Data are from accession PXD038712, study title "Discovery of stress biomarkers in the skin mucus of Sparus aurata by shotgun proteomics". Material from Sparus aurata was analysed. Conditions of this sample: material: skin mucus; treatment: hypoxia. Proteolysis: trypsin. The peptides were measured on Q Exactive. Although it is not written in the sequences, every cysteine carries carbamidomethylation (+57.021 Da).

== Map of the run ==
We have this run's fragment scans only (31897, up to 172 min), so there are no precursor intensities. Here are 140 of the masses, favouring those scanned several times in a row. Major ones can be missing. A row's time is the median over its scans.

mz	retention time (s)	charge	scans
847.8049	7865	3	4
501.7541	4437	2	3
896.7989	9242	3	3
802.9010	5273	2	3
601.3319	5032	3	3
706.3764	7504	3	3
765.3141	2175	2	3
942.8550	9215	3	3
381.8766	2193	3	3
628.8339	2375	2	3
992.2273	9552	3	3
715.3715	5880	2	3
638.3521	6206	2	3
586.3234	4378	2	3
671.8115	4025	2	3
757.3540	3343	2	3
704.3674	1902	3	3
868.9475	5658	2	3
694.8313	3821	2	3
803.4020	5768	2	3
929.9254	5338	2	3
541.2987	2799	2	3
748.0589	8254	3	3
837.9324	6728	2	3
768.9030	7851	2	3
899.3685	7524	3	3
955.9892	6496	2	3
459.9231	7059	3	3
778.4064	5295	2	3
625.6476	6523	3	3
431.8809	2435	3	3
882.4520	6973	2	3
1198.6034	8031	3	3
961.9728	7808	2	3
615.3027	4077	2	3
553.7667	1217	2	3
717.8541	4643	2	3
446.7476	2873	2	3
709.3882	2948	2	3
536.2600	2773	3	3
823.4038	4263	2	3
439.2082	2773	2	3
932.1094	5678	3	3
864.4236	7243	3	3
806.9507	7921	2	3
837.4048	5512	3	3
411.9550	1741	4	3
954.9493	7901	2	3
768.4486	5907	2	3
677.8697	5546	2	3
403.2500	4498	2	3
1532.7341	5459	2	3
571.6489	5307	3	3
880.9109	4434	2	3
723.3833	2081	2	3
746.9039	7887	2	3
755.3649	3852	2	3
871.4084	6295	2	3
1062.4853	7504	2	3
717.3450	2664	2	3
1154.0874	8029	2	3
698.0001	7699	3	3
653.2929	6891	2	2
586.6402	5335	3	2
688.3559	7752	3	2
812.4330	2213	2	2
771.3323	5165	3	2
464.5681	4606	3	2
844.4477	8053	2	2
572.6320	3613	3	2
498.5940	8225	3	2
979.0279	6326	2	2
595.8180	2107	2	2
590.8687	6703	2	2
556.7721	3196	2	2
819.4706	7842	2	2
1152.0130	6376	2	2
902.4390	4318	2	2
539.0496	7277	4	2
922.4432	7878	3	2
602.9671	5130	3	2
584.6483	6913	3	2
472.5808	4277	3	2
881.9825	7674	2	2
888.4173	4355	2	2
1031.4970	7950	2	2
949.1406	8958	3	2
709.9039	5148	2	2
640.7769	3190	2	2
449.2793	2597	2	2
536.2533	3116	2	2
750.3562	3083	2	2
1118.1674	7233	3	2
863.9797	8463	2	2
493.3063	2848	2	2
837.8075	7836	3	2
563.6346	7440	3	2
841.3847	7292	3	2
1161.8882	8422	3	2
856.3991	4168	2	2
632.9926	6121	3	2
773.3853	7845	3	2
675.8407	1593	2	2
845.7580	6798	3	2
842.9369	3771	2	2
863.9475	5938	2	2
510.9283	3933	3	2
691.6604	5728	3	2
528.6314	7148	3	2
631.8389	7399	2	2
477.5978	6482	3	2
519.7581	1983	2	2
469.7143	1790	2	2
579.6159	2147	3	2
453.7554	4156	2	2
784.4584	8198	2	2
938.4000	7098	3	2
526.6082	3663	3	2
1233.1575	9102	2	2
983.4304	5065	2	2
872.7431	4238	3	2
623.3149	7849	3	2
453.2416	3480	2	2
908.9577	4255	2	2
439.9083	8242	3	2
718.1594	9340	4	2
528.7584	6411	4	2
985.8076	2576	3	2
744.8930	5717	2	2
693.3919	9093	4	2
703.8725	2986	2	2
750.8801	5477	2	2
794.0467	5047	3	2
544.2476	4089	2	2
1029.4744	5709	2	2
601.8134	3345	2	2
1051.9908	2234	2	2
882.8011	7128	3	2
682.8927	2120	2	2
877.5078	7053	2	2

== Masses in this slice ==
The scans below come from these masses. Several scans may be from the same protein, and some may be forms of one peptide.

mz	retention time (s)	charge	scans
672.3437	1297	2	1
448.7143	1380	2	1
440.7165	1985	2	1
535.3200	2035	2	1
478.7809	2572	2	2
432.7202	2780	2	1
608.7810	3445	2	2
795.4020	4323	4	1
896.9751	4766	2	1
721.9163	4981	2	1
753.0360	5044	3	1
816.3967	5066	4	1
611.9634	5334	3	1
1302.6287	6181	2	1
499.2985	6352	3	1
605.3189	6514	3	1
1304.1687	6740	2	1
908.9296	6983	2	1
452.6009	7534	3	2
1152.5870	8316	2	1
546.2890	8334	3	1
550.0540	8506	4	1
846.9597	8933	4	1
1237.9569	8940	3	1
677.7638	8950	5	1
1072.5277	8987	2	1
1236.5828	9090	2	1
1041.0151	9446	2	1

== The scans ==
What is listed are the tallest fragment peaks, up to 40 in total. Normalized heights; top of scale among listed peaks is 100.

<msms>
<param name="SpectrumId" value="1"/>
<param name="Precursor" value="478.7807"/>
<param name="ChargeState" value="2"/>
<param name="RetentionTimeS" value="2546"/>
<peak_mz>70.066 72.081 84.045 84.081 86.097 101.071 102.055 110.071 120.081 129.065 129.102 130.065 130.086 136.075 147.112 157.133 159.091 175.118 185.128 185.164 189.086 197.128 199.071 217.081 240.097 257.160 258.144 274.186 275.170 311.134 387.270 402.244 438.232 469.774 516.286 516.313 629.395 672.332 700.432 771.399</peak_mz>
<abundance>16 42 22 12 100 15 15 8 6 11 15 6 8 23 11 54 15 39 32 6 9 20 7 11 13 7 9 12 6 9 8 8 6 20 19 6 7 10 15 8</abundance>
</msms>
Top hit: QQALEVIR
Reliability: fairly high
Protein: Ribosome maturation protein SBDS (SBDS, A0A671WH79)
What each peak is: y1 175.12, y3 387.27, y4 516.31, y5 629.40, y6 700.43, b2-NH3 240.10, b3-NH3 311.13, a1 101.07, precursor-H2O++ 469.77, int. AL-CO 157.13, int. AL 185.13, imm V 72.08, imm E-H2O 84.05, imm L/I 86.10, imm E 102.06

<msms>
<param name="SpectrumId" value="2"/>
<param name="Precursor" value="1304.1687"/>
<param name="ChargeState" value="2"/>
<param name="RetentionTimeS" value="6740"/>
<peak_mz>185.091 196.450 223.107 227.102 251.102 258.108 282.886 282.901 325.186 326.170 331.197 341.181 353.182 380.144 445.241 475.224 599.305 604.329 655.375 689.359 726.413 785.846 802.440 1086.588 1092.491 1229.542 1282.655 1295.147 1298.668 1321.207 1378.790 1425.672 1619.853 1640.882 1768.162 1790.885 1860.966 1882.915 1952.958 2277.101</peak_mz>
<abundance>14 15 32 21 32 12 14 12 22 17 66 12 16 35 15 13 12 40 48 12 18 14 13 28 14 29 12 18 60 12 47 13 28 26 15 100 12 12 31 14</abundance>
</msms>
Top hit: EQLQTFSEEHPVLLTEAPLNPSK
Reliability: fairly high
Protein: Actin related protein 1B (ACTR1A, A0A671VYM3)
What each peak is: y3 331.20, y4 445.24, y6 655.38, y7 726.41, y13 1378.79, y17 1860.97, b2 258.11, b9 1092.49, b10 1229.54, b12 1425.67, b17 1952.96, b3-H2O 353.18, int. PLN 325.19

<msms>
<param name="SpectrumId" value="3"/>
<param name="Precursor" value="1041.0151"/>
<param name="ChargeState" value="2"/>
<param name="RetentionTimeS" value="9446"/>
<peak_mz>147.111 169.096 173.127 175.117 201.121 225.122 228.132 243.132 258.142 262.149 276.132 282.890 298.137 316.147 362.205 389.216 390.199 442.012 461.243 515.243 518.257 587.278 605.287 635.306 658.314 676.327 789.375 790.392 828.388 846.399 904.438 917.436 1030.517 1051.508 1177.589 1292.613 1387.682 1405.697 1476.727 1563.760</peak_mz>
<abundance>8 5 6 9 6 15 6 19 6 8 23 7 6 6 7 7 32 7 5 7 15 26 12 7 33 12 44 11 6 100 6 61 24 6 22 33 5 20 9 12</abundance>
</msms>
Top hit: (ac)-SLFQSALDFLAGPGSSGAASR
Reliability: high
Protein: Cyclin-G-associated kinase (GAK, A0A671WF67)
What each peak is: y1 175.12, y2 262.15, y5 461.24, y7 635.31, y9 789.38, y10 846.40, y11 917.44, y12 1030.52, y13 1177.59, y14 1292.61, y15 1405.70, y16 1476.73, y17 1563.76, b2 243.13, b3 390.20, b4 518.26, b5 605.29, b6 676.33, b8 904.44, b9 1051.51, y10-H2O 828.39, y15-H2O 1387.68, b2-H2O 225.12, b5-H2O 587.28, b6-H2O 658.31, a3 362.21, int. FQ 276.13, int. LFQ 389.22

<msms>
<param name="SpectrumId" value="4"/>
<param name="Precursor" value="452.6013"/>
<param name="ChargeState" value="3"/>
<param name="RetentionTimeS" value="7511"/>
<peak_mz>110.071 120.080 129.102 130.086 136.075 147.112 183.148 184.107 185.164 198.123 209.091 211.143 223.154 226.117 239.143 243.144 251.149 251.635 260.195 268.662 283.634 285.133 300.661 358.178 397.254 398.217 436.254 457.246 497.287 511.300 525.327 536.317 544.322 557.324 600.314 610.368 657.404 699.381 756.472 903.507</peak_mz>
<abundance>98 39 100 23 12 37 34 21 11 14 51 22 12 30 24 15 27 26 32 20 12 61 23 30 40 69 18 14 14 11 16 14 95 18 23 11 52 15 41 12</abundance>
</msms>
Top hit: NKPLM(ox)VIFHLK
Reliability: high
Protein: Anterior gradient 2 (AGR2, A0A671U4C8)
What each peak is: y1 147.11, y2 260.20, y3 397.25, y4 544.32, y5 657.40, y6 756.47, y7 903.51, y9++ 557.32, b2 243.14, b5 600.31, b5++ 300.66, b6 699.38, y1-H2O 129.10, y1-NH3 130.09, y9-CH4SO++ 525.33, b2-NH3 226.12, b4-NH3 436.25, b5-CH4SO 536.32, int. PL-CO 183.15, int. PL 211.14, int. HL-CO 223.15, int. HL 251.15, int. FH 285.13, int. PLM(ox) 358.18, int. IFH 398.22, int. PLM(ox)V 457.25, int. VIFH 497.29, int. IFHL 511.30, imm H 110.07, imm F 120.08

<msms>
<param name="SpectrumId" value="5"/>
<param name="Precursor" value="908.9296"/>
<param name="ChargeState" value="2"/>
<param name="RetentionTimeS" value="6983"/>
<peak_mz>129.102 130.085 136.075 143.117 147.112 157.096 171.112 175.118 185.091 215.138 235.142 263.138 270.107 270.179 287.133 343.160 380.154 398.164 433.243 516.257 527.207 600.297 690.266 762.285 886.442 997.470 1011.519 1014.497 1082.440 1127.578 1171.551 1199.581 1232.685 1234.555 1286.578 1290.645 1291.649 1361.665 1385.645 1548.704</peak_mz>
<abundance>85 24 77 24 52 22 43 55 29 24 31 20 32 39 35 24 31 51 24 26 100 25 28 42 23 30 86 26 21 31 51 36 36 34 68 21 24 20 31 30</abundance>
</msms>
Top hit: (pyro)-QGTQEYIQQLETHMK
Reliability: high
Protein: Enhancer of mRNA-decapping protein 4 (EDC4, A0A671V9L7)
What each peak is: y1 147.11, y4 516.26, y7 886.44, y8 1014.50, y9 1127.58, y10 1290.65, b3 270.11, b4 398.16, b5 527.21, b6 690.27, y1-H2O 129.10, y1-NH3 130.09, y8-NH3 997.47, b4-H2O 380.15, int. GTQ 287.13, imm Y 136.08, y10 iso1 1291.65
Likely also present: VAVYVDCPAGTLSFYR, 2+, precursor 909.45. Ions: b2 171.11, y1 175.12, b3 270.18, b4 433.24, y9 1011.52, y10 1171.55, y11 1286.58, y12 1385.65, y13 1548.70

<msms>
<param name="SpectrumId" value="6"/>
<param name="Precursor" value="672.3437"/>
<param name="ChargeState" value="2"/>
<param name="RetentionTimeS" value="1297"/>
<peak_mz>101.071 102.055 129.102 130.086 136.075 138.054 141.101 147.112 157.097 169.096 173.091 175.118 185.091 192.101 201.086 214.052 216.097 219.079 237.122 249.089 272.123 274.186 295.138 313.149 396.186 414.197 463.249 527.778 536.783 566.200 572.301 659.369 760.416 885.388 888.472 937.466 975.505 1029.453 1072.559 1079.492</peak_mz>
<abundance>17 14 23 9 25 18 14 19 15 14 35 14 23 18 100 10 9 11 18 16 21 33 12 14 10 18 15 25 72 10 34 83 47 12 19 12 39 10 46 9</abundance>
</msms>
Top hit: AEAPSQTPVSSAAK
Reliability: high
Protein: [histone H3]-lysine(36) N-trimethyltransferase (setd2, A0A671WTW3)
What each peak is: y1 147.11, y5 463.25, y7 659.37, y8 760.42, y9 888.47, y10 975.51, y11 1072.56, y11++ 536.78, y12++ 572.30, b2 201.09, b3 272.12, y1-H2O 129.10, y1-NH3 130.09, y11-H2O++ 527.78, a2 173.09, int. AP-CO 141.10, int. PS-CO 157.10, int. AP 169.10, int. PS 185.09, int. SQ 216.10, int. PSQ-H2O 295.14, int. PSQ 313.15, int. PSQT 414.20, imm Q 101.07, imm E 102.06

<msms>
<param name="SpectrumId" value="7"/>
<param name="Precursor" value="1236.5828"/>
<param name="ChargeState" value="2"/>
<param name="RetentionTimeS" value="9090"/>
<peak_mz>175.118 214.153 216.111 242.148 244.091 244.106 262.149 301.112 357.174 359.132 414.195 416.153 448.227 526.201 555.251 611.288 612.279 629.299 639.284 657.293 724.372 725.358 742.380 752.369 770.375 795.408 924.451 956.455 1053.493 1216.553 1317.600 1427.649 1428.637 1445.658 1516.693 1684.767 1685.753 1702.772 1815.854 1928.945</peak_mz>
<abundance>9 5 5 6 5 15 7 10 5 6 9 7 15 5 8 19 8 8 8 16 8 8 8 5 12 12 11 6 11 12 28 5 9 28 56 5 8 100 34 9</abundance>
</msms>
Top hit: GWGDQLIWAQTYEEALYWSR
Reliability: high
Protein: Anterior gradient 2 (AGR2, A0A671U4C8)
What each peak is: y1 175.12, y2 262.15, y3 448.23, y4 611.29, y5 724.37, y6 795.41, y7 924.45, y8 1053.49, y9 1216.55, y10 1317.60, y11 1445.66, y12 1516.69, y13 1702.77, y14 1815.85, y15 1928.95, b2 244.11, b4 416.15, b6 657.29, b7 770.38, b8 956.46, y11-H2O 1427.65, y11-NH3 1428.64, y13-H2O 1684.77, y13-NH3 1685.75, b5-H2O 526.20, b6-H2O 639.28, b7-H2O 752.37, a2 216.11, a6 629.30, a7 742.38, int. QL-CO 214.15, int. QL 242.15, int. DQ 244.09, int. GDQ 301.11, int. DQL 357.17, int. WGD 359.13, int. GDQL 414.20

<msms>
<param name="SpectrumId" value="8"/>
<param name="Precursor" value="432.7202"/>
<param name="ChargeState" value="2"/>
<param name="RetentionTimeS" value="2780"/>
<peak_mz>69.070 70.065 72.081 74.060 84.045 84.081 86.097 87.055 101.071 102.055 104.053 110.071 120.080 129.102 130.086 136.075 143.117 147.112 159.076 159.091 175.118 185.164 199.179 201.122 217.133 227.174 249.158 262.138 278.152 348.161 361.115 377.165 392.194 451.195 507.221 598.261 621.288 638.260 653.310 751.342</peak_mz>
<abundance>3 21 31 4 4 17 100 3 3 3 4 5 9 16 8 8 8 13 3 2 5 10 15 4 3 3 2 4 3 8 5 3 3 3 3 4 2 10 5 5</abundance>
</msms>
Top hit: ILMDNMK
Reliability: high
Protein: Anterior gradient 2 (AGR2, A0A671U4C8)
What each peak is: y1 147.11, y2 278.15, y3 392.19, y4 507.22, y5 638.26, y6 751.34, b2 227.17, y1-H2O 129.10, y1-NH3 130.09, a2 199.18, int. MDN 361.12, imm K-NH3 84.08, imm L/I 86.10, imm N 87.06, imm M 104.05

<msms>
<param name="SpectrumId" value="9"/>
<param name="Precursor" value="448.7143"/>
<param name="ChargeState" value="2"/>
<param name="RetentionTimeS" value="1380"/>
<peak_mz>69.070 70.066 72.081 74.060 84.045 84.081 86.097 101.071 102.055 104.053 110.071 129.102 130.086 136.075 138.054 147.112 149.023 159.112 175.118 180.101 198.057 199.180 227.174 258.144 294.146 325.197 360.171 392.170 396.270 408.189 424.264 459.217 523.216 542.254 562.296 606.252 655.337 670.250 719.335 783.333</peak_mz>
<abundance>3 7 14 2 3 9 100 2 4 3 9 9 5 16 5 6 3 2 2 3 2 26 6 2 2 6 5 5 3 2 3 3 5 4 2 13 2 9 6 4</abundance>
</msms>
Relative to scan 8, this peptide measures about 31.99 Da heavier. Shared peaks include that scan's b2 and y1. Shifted by that mass: scan 8's y5 to 670.25, y6 to 783.33.
Top hit: ILM(ox)DNM(ox)K
Reliability: high
Protein: Anterior gradient 2 (AGR2, A0A671U4C8)
What each peak is: y1 147.11, y2 294.15, y3 408.19, y4 523.22, y5 670.25, y6 783.33, y6++ 392.17, b2 227.17, y1-H2O 129.10, y1-NH3 130.09, y4-CH4SO 459.22, y5-CH4SO 606.25, y6-CH4SO 719.34, y6-CH4SO++ 360.17, a2 199.18, imm K-NH3 84.08, imm L/I 86.10, imm M 104.05

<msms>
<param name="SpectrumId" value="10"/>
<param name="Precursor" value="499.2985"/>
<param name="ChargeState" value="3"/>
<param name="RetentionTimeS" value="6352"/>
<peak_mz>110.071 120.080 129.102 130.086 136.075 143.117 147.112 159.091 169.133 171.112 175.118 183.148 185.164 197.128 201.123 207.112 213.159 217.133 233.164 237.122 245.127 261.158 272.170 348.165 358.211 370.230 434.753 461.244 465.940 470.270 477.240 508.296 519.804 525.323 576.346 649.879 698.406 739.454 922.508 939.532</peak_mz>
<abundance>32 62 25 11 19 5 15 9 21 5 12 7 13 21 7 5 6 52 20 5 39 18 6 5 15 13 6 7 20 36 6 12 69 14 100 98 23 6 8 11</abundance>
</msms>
Top hit: VPFLVAETLPRPR isolated at M+1
Reliability: fairly high
Protein: 5'-AMP-activated protein kinase catalytic subunit alpha-1 (PRKAA1, A0A671W2A7)
What each peak is: y1 175.12, y2 272.17, y4 525.32, y6 739.45, y6++ 370.23, y7++ 434.75, y8 939.53, y8++ 470.27, y9++ 519.80, y10++ 576.35, y11++ 649.88, y12++ 698.41, y12+++ 465.94, b2 197.13, y4-NH3 508.30, y8-NH3 922.51, a2 169.13, int. VA-CO 143.12, int. VA 171.11, int. LV-CO 185.16, int. LV 213.16, int. PF-CO 217.13, int. FL-CO 233.16, int. PF 245.13, int. FL 261.16, int. PFL 358.21, imm F 120.08

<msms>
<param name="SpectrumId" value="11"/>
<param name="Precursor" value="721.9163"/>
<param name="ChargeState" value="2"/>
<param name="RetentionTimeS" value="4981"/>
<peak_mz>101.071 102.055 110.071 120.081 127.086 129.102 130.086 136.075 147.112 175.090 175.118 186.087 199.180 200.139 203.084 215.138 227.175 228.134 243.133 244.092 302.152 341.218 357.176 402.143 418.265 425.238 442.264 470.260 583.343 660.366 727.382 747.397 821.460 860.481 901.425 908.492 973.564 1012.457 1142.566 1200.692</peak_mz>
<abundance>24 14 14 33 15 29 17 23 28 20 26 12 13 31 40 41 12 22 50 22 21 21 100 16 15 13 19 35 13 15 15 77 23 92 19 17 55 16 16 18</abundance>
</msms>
Top hit: IENLLISNQGTIK
Reliability: high
Protein: Cyclin-G-associated kinase (GAK, A0A671WF67)
What each peak is: y1 147.11, y4 418.27, y6 660.37, y7 747.40, y8 860.48, y9 973.56, y11 1200.69, b2 243.13, b3 357.18, b4 470.26, b5 583.34, y1-H2O 129.10, y1-NH3 130.09, a2 215.14, a4 442.26, int. QG 186.09, int. LL-CO 199.18, int. NL-CO 200.14, int. LL 227.18, int. NL 228.13, int. EN 244.09, int. NLL 341.22, imm Q 101.07, imm E 102.06

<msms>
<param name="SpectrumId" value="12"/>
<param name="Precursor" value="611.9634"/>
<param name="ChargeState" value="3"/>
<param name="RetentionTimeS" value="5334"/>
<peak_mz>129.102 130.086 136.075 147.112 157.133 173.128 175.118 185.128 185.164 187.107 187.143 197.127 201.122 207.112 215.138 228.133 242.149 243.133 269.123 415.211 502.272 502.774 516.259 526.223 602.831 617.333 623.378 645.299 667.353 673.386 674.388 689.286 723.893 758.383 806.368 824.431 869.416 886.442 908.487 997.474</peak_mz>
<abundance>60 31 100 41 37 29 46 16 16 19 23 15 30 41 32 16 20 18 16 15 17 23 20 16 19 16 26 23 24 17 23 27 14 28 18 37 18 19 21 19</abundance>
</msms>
Compared with scan 5, this peptide measures about 17.02 Da heavier. Recurring here: scan 5's y1, y4 and y7.
Top hit: QGTQEYIQQLETHMK
Reliability: fairly high
Protein: Enhancer of mRNA-decapping protein 4 (EDC4, A0A671V9L7)
What each peak is: y1 147.11, y3 415.21, y4 516.26, y5 645.30, y6 758.38, y7 886.44, y1-H2O 129.10, y1-NH3 130.09, y7-NH3 869.42, y8-NH3 997.47, b3-H2O 269.12, b5-H2O 526.22, b6-H2O 689.29, imm Y 136.08

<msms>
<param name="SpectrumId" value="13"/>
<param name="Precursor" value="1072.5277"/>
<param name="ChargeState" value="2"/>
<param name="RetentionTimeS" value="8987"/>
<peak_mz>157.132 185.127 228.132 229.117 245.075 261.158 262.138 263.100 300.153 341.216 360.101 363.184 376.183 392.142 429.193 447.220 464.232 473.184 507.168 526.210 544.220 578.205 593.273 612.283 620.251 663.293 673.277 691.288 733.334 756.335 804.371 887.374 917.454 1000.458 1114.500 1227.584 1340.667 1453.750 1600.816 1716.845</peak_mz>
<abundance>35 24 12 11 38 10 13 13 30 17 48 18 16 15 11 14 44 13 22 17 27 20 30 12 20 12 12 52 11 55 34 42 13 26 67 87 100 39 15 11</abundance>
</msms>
Top hit: ALDEDFIILNLMYETTDK
Reliability: high
Protein: Anterior gradient 2 (AGR2, A0A671U4C8)
What each peak is: y2 262.14, y3 363.18, y4 464.23, y5 593.27, y6 756.34, y7 887.37, y8 1000.46, y9 1114.50, y10 1227.58, y11 1340.67, y12 1453.75, y13 1600.82, b2 185.13, b3 300.15, b4 429.19, b5 544.22, b6 691.29, b7 804.37, b8 917.45, b5-H2O 526.21, b6-H2O 673.28, a2 157.13, a6 663.29, int. LN 228.13, int. LD 229.12, int. DE 245.08, int. FI 261.16, int. DF 263.10, int. ILN 341.22, int. DED 360.10, int. DFI 376.18, int. EDF 392.14, int. LDED 473.18, int. DEDF 507.17

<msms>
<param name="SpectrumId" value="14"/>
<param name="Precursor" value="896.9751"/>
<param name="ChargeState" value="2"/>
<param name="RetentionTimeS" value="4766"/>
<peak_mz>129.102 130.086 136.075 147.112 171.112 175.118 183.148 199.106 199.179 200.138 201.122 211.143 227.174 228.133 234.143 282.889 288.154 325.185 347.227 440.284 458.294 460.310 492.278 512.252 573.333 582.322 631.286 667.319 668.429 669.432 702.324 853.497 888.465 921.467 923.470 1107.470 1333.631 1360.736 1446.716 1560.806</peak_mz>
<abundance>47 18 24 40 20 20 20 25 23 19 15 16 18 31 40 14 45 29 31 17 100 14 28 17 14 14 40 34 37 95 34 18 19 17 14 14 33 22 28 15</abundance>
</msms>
Top hit: ILFSSRDEQQEILSK
Reliability: fairly high
Protein: Cyclin-G-associated kinase (GAK, A0A671WF67)
What each peak is: y1 147.11, y2 234.14, y3 347.23, y4 460.31, b2 227.17, b11 1333.63, b11++ 667.32, b12 1446.72, y1-H2O 129.10, y1-NH3 130.09, a2 199.18, precursor-NH3++ 888.47

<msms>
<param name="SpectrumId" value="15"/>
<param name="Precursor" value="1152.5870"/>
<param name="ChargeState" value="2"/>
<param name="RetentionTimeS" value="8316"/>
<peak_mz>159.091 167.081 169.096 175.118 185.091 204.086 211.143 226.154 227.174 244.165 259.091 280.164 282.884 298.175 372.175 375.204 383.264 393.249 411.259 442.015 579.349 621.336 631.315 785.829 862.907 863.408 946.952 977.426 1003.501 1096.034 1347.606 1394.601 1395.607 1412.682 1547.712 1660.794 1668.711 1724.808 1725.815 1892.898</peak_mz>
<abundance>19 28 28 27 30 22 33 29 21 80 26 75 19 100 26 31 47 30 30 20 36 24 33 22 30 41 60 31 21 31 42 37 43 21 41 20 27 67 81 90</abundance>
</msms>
Top hit: IPSLPAPTDFLSNSGTSSGVMPK isolated at M+1
Reliability: fairly high
Protein: Enhancer of mRNA-decapping protein 4 (EDC4, A0A671V9L7)
What each peak is: y2 244.17, y3 375.20, y17 1724.81, y17++ 862.91, y19 1892.90, y19++ 946.95, y20++ 1003.50, b2 211.14, b3 298.18, b4 411.26, b6 579.35, y2-H2O 226.15, b3-H2O 280.16, b4-H2O 393.25, a4 383.26, int. PS-H2O 167.08, int. PA 169.10, int. PS 185.09, y17++ iso1 863.41, y17 iso1 1725.82

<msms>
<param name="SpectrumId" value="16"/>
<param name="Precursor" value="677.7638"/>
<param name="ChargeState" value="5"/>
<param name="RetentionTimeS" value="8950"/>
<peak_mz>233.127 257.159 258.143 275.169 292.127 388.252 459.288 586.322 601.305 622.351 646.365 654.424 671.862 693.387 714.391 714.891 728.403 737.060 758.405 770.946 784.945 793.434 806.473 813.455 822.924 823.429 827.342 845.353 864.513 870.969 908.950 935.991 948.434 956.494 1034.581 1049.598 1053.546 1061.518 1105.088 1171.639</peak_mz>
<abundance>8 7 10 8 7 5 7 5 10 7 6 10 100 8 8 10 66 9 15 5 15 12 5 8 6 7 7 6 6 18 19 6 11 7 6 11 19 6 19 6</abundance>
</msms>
Top hit: FRAPELLFRPDLIGDESSGIHEVLAYAIQK
Reliability: high
Protein: Actin related protein 1B (ACTR1A, A0A671VYM3)
What each peak is: y2 275.17, y3 388.25, y4 459.29, y5 622.35, y6 693.39, y7 806.47, y9 1034.58, y10 1171.64, y10++ 586.32, y13++ 714.89, y14++ 758.41, y15++ 822.92, y17++ 908.95, b5 601.31, b6 714.39, b11++ 671.86, b12++ 728.40, b13++ 784.95, b14++ 813.46, b15++ 870.97, y2-H2O 257.16, y2-NH3 258.14, y18-H2O++ 956.49, y15++ iso1 823.43

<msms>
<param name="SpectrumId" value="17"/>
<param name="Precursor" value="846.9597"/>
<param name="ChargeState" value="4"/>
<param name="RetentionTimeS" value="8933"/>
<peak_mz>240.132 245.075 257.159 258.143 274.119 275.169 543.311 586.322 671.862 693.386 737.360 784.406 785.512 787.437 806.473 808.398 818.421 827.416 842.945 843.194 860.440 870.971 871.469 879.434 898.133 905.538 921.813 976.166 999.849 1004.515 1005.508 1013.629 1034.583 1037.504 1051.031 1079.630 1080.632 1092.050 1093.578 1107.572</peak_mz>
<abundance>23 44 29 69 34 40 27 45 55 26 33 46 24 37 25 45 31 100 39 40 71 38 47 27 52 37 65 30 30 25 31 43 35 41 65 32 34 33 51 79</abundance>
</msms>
Same neutral mass as scan 16, at another charge and at about the same time. Recurring here: scan 16's b11++, b15++, y2, y6, y7, y9 and y10++.
Top hit: FRAPELLFRPDLIGDESSGIHEVLAYAIQK
Reliability: fairly high
Protein: Actin related protein 1B (ACTR1A, A0A671VYM3)
What each peak is: y2 275.17, y6 693.39, y7 806.47, y8 905.54, y9 1034.58, y10++ 586.32, b11++ 671.86, b15++ 870.97, b19++ 1051.03, b20++ 1107.57, b21+++ 784.41, b22+++ 827.42, b23+++ 860.44, b24+++ 898.13, b25+++ 921.81, b26+++ 976.17, b27+++ 999.85, y2-H2O 257.16, y2-NH3 258.14, int. DE 245.08, b15++ iso1 871.47

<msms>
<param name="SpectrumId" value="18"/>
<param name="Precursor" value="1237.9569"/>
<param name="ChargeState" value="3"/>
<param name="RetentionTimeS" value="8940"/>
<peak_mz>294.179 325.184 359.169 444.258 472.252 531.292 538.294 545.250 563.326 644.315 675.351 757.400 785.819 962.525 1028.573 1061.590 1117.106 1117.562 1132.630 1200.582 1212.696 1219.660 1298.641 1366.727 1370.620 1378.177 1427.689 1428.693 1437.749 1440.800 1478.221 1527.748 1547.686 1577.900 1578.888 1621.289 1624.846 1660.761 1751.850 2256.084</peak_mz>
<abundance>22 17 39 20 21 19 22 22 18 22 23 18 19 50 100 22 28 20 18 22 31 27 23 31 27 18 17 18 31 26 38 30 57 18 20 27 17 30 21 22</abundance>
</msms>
Top hit: IPNFWVTTFVNHPQVSALLGEEDEEALHYLSR
Reliability: fairly high
Protein: SET nuclear proto-oncogene (seta, A0A671X7Q3)
What each peak is: y4 538.29, y5 675.35, y9 1117.56, y13 1547.69, y14 1660.76, y20 2256.08, y25++ 1427.69, y26++ 1478.22, y27++ 1527.75, b3 325.18, b4 472.25, b6 757.40, a4 444.26, int. PNF 359.17, int. PNFW 545.25, int. PNFWV 644.32

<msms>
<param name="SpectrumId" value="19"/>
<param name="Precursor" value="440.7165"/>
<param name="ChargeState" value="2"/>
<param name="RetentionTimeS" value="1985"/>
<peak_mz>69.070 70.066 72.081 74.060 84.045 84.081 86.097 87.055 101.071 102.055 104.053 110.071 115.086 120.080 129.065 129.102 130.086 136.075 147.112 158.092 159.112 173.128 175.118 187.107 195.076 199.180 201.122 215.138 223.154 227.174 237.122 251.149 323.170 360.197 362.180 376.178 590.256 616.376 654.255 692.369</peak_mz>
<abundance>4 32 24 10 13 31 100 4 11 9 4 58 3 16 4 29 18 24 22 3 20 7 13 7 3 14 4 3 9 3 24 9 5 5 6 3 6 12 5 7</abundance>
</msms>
Against scan 9, the neutral mass is about 16.00 Da lighter. Recurring here: scan 9's b2 and y1. Moved by the same mass: scan 9's y5 to 654.26.
Top hit: ILM(ox)DNMK
Reliability: low
Runners-up: ILMDNM(ox)K [very low]
Protein: Anterior gradient 2 (AGR2, A0A671U4C8)
What each peak is under the best match: y1 147.11, y5 654.26, b2 227.17, y1-H2O 129.10, y1-NH3 130.09, y5-CH4SO 590.26, a2 199.18, imm K-NH3 84.08, imm L/I 86.10, imm N 87.06, imm M 104.05

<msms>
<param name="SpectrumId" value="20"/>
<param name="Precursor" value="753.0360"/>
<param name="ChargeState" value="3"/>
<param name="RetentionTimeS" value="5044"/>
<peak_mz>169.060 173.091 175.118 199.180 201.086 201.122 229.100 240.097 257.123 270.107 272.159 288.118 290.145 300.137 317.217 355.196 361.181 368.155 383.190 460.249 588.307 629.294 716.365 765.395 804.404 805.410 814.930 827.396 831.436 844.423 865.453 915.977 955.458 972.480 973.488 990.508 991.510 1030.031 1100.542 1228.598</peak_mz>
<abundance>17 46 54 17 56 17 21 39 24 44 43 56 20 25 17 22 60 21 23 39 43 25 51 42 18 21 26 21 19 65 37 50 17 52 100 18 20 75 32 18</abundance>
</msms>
Top hit: EGTLPMASLEQQQQQQVADR
Reliability: high
Protein: RAD21 cohesin complex component a (RAD21, A0A671X6B4)
What each peak is: y1 175.12, y2 290.15, y3 361.18, y4 460.25, y5 588.31, y6 716.37, y7 844.42, y8 972.48, y9 1100.54, y10 1228.60, b3 288.12, b6 629.29, y7-NH3 827.40, y8-NH3 955.46, b2-H2O 169.06, b3-H2O 270.11, b4-H2O 383.19, int. SL 201.12, int. PM 229.10, int. QQ 257.12, int. GTL 272.16, int. PMA 300.14

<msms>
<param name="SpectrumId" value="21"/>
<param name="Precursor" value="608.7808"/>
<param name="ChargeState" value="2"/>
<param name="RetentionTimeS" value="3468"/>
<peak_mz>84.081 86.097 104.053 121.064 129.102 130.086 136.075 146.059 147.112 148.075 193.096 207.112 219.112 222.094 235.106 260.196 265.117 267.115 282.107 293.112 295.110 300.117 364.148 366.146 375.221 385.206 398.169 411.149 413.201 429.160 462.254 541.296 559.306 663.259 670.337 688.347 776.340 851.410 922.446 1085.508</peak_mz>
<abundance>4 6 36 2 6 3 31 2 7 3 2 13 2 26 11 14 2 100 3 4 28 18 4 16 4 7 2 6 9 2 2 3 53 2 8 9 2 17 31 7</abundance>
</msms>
Top hit: MYAYEPSDIK
Reliability: high
Protein: Anterior gradient 2 (AGR2, A0A671U4C8)
What each peak is: y1 147.11, y2 260.20, y3 375.22, y4 462.25, y5 559.31, y6 688.35, y7 851.41, y8 922.45, y9 1085.51, b2 295.11, b3 366.15, y1-H2O 129.10, y1-NH3 130.09, y5-H2O 541.30, y6-H2O 670.34, a2 267.12, int. YA-CO 207.11, int. YA 235.11, int. YE-CO 265.12, int. PSD-H2O 282.11, int. YE 293.11, int. PSD 300.12, int. AYE 364.15, int. YAY 398.17, int. PSDI 413.20, int. EPSD 429.16, imm K-NH3 84.08, imm L/I 86.10, imm M 104.05, imm Y 136.08

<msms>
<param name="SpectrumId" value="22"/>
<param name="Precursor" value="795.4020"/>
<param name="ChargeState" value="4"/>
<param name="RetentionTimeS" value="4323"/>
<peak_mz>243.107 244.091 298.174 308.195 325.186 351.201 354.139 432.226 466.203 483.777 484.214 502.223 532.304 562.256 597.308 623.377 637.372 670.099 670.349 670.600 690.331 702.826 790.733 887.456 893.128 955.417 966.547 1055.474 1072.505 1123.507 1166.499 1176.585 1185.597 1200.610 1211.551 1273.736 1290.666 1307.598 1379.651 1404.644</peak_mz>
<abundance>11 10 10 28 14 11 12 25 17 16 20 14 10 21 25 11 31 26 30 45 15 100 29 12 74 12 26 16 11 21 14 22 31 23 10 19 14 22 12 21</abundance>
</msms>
Top hit: TSAGGGAPPLPPGRPGPPPLPPSPAGGEDHSTPR
Reliability: low
Protein: WH2 domain-containing protein (wipf1b, A0A671U5D6), if the peptide is right
What each peak is: y5 597.31, y9 955.42, y11 1123.51, y11++ 562.26, y13 1307.60, y14 1404.64, y14++ 702.83, y24++ 1185.60, y24+++ 790.73, y26++ 1290.67, y27+++ 893.13, b7 502.22, y24-H2O++ 1176.59, b7-H2O 484.21, int. AGGG 243.11, int. GGE 244.09, int. PPL 308.20

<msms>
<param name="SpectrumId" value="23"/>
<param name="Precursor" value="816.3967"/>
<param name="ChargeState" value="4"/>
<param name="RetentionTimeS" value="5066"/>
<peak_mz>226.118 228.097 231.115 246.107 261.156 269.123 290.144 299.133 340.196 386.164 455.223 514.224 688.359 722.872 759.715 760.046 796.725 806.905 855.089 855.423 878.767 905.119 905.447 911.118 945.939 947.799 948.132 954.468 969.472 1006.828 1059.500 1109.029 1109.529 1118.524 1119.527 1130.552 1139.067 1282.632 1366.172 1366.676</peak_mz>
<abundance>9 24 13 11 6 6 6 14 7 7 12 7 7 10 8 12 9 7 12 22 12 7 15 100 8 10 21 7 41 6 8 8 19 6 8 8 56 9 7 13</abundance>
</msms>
Top hit: ASSASQPAGTQPNKPNYNLNFSSVIGGREDR
Reliability: low
Protein: Cyclin-G-associated kinase (GAK, A0A671WF67), if the peptide is right
What each peak is: y2 290.14, y17++ 969.47, y20++ 1139.07, y20+++ 759.72, y23+++ 855.09, y24+++ 878.77, y25++ 1366.17, y25+++ 911.12, b3 246.11, y20-NH3++ 1130.55, b3-H2O 228.10, b4-H2O 299.13, b5-H2O 386.16, b6-H2O 514.22, int. QP 226.12, int. PNK 340.20, int. PAGTQ 455.22, y20+++ iso1 760.05, y23+++ iso1 855.42, y25++ iso1 1366.68

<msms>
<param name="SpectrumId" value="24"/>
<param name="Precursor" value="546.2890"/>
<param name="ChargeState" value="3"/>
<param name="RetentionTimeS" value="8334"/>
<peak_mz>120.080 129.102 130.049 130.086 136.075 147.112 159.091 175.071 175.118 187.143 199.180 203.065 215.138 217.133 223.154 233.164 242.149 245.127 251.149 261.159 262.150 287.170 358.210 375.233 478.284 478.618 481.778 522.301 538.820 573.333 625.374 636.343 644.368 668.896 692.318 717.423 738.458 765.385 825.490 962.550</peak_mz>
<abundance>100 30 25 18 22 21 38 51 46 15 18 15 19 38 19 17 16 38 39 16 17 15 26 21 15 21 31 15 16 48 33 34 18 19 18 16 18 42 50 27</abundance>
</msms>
Top hit: IQTLETSVENFLSR
Reliability: high
Protein: TBC1 domain family member 4 (TBC1D4, A0A671UY36)
What each peak is: y1 175.12, y2 262.15, y3 375.23, y4 522.30, y5 636.34, y6 765.39, b2 242.15, y3-NH3 358.21, imm F 120.08
Likely also present: DSPFILHSISHLIR, 3+, precursor 545.64. Ions: b2 203.07, y5 625.37, y6 738.46, y7 825.49, y8 962.55

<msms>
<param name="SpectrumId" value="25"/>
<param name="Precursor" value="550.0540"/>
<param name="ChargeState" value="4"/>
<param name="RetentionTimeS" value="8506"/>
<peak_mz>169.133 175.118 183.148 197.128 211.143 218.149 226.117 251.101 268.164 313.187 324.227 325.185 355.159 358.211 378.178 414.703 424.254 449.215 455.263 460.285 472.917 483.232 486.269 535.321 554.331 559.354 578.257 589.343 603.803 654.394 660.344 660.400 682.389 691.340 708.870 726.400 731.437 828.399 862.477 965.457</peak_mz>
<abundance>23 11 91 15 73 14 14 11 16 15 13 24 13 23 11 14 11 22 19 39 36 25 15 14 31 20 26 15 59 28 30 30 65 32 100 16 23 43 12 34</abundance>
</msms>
Top hit: not identified
Seems to contain ions of: YSPQEIAMATVTALR, 3+, precursor 550.96. Ions: y1 175.12, b2 251.10, y4 460.29, y5 559.35, y6 660.40, y7 731.44, y8 862.48

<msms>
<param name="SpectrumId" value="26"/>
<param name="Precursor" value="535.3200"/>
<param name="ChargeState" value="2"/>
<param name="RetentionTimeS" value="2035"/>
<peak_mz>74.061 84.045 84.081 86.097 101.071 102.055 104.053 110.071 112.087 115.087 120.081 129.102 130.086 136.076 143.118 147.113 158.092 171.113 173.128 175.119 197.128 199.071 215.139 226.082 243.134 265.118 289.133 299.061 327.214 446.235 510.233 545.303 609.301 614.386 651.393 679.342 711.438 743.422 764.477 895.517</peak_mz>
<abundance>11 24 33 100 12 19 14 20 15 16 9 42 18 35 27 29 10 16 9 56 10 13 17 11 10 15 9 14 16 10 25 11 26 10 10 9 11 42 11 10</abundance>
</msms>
Top hit: AVRPQVLMR
Reliability: high
Protein: Large ribosomal subunit protein eL34 (RPL34, A0A671YYG0)
What each peak is: y1 175.12, y6 743.42, b2 171.11, b3 327.21, b6 651.39, b7 764.48, b8 895.52, y1-NH3 158.09, y2-NH3 289.13, a2 143.12, imm Q-NH3 84.05, imm L/I 86.10, imm Q 101.07, imm M 104.05, imm R-NH3 112.09

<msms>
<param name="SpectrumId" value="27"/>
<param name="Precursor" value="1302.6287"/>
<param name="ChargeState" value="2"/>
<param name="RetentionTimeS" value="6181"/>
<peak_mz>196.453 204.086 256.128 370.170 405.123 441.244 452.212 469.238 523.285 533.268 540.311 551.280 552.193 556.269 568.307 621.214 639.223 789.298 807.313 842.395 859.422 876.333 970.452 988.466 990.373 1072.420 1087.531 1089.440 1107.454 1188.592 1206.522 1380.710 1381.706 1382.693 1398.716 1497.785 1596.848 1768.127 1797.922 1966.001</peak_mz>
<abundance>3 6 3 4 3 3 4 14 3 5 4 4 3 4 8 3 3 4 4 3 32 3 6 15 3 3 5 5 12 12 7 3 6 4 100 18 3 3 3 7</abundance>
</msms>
Top hit: SDSDFSPASNVVPITVEPTQNSANK
Reliability: high
Protein: small monomeric GTPase (rab11al, A0A671W8A2)
What each peak is: y5 533.27, y8 859.42, y9 988.47, y10 1087.53, y13 1398.72, y14 1497.79, y15 1596.85, y17 1797.92, y19 1966.00, b4 405.12, b5 552.19, b6 639.22, b8 807.31, b11 1107.45, b12 1206.52, y8-NH3 842.40, y9-H2O 970.45, y13-H2O 1380.71, b6-H2O 621.21, b8-H2O 789.30, b9-H2O 876.33, b10-H2O 990.37, b11-H2O 1089.44, int. SPA 256.13, int. PASN 370.17, int. PASNV 469.24, int. PASNVV 568.31

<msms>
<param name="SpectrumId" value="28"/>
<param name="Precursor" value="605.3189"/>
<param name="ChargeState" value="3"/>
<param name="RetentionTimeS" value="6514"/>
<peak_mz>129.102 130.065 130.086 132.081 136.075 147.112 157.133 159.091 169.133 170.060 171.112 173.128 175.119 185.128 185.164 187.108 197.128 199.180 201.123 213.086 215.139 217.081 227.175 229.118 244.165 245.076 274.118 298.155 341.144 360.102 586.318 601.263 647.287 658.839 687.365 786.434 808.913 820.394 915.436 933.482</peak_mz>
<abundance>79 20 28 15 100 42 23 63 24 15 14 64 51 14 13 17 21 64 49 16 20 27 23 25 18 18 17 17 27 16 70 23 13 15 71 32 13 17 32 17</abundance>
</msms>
Top hit: WKPVSMADLVTPDQVK
Reliability: fairly high
Protein: Cyclin-G-associated kinase (GAK, A0A671WF67)
What each peak is: y1 147.11, y5 586.32, y6 687.37, y7 786.43, b8 915.44, y1-H2O 129.10, y1-NH3 130.09, b2-NH3 298.16, int. PDQ 341.14, int. PVSMAD 601.26, imm W 159.09

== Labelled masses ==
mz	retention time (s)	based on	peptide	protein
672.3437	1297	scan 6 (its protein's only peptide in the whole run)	AEAPSQTPVSSAAK	setd2 (rests on one peptide)
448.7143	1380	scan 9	ILM(ox)DNM(ox)K	AGR2
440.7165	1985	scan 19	ILM(ox)DNMK (site uncertain)	AGR2
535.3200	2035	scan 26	AVRPQVLMR	RPL34
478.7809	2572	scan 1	QQALEVIR	SBDS
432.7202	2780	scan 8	ILMDNMK	AGR2
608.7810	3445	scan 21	MYAYEPSDIK	AGR2
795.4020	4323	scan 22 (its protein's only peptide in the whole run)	TSAGGGAPPLPPGRPGPPPLPPSPAGGEDHSTPR (uncertain)	wipf1b, if the peptide is right (rests on one peptide)
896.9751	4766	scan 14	ILFSSRDEQQEILSK	GAK
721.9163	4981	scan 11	IENLLISNQGTIK	GAK
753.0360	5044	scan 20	EGTLPMASLEQQQQQQVADR	RAD21
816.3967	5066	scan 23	ASSASQPAGTQPNKPNYNLNFSSVIGGREDR (uncertain)	GAK, if the peptide is right
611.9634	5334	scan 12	QGTQEYIQQLETHMK	EDC4
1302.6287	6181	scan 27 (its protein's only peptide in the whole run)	SDSDFSPASNVVPITVEPTQNSANK	rab11al (rests on one peptide)
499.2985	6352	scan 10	VPFLVAETLPRPR isolated at M+1	PRKAA1
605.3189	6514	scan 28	WKPVSMADLVTPDQVK	GAK
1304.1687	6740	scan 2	EQLQTFSEEHPVLLTEAPLNPSK	ACTR1A
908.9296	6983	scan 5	(pyro)-QGTQEYIQQLETHMK	EDC4
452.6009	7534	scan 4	NKPLM(ox)VIFHLK	AGR2
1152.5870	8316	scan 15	IPSLPAPTDFLSNSGTSSGVMPK isolated at M+1	EDC4
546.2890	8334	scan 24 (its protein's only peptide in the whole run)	IQTLETSVENFLSR	TBC1D4 (rests on one peptide)
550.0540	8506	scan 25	not assigned	-
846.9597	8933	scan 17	FRAPELLFRPDLIGDESSGIHEVLAYAIQK	ACTR1A
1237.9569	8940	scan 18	IPNFWVTTFVNHPQVSALLGEEDEEALHYLSR	seta
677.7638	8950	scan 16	FRAPELLFRPDLIGDESSGIHEVLAYAIQK	ACTR1A
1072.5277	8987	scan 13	ALDEDFIILNLMYETTDK	AGR2
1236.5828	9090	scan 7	GWGDQLIWAQTYEEALYWSR	AGR2
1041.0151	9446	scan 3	(ac)-SLFQSALDFLAGPGSSGAASR	GAK

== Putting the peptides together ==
- Scans 2, 16 and 17: 2 peptides of Actin related protein 1B (ACTR1A, A0A671VYM3). These scans cover residues 101-123 and 260-289 of its 380 residues.
- Scans 3, 11, 14 and 28: 4 peptides of Cyclin-G-associated kinase (GAK, A0A671WF67). These scans cover residues 2-22, 175-187, 773-787 and 1245-1260 of its 1307 residues. Scan 23 may belong here too.
- Scans 4, 7, 8, 9, 13, 19 and 21: 5 peptides of Anterior gradient 2 (AGR2, A0A671U4C8). These scans cover residues 60-79, 82-92, 113-130 and 163-179 of its 189 residues.
- Scans 5, 12 and 15: 2 peptides of Enhancer of mRNA-decapping protein 4 (EDC4, A0A671V9L7). These scans cover residues 571-593 and 1138-1152 of its 1393 residues.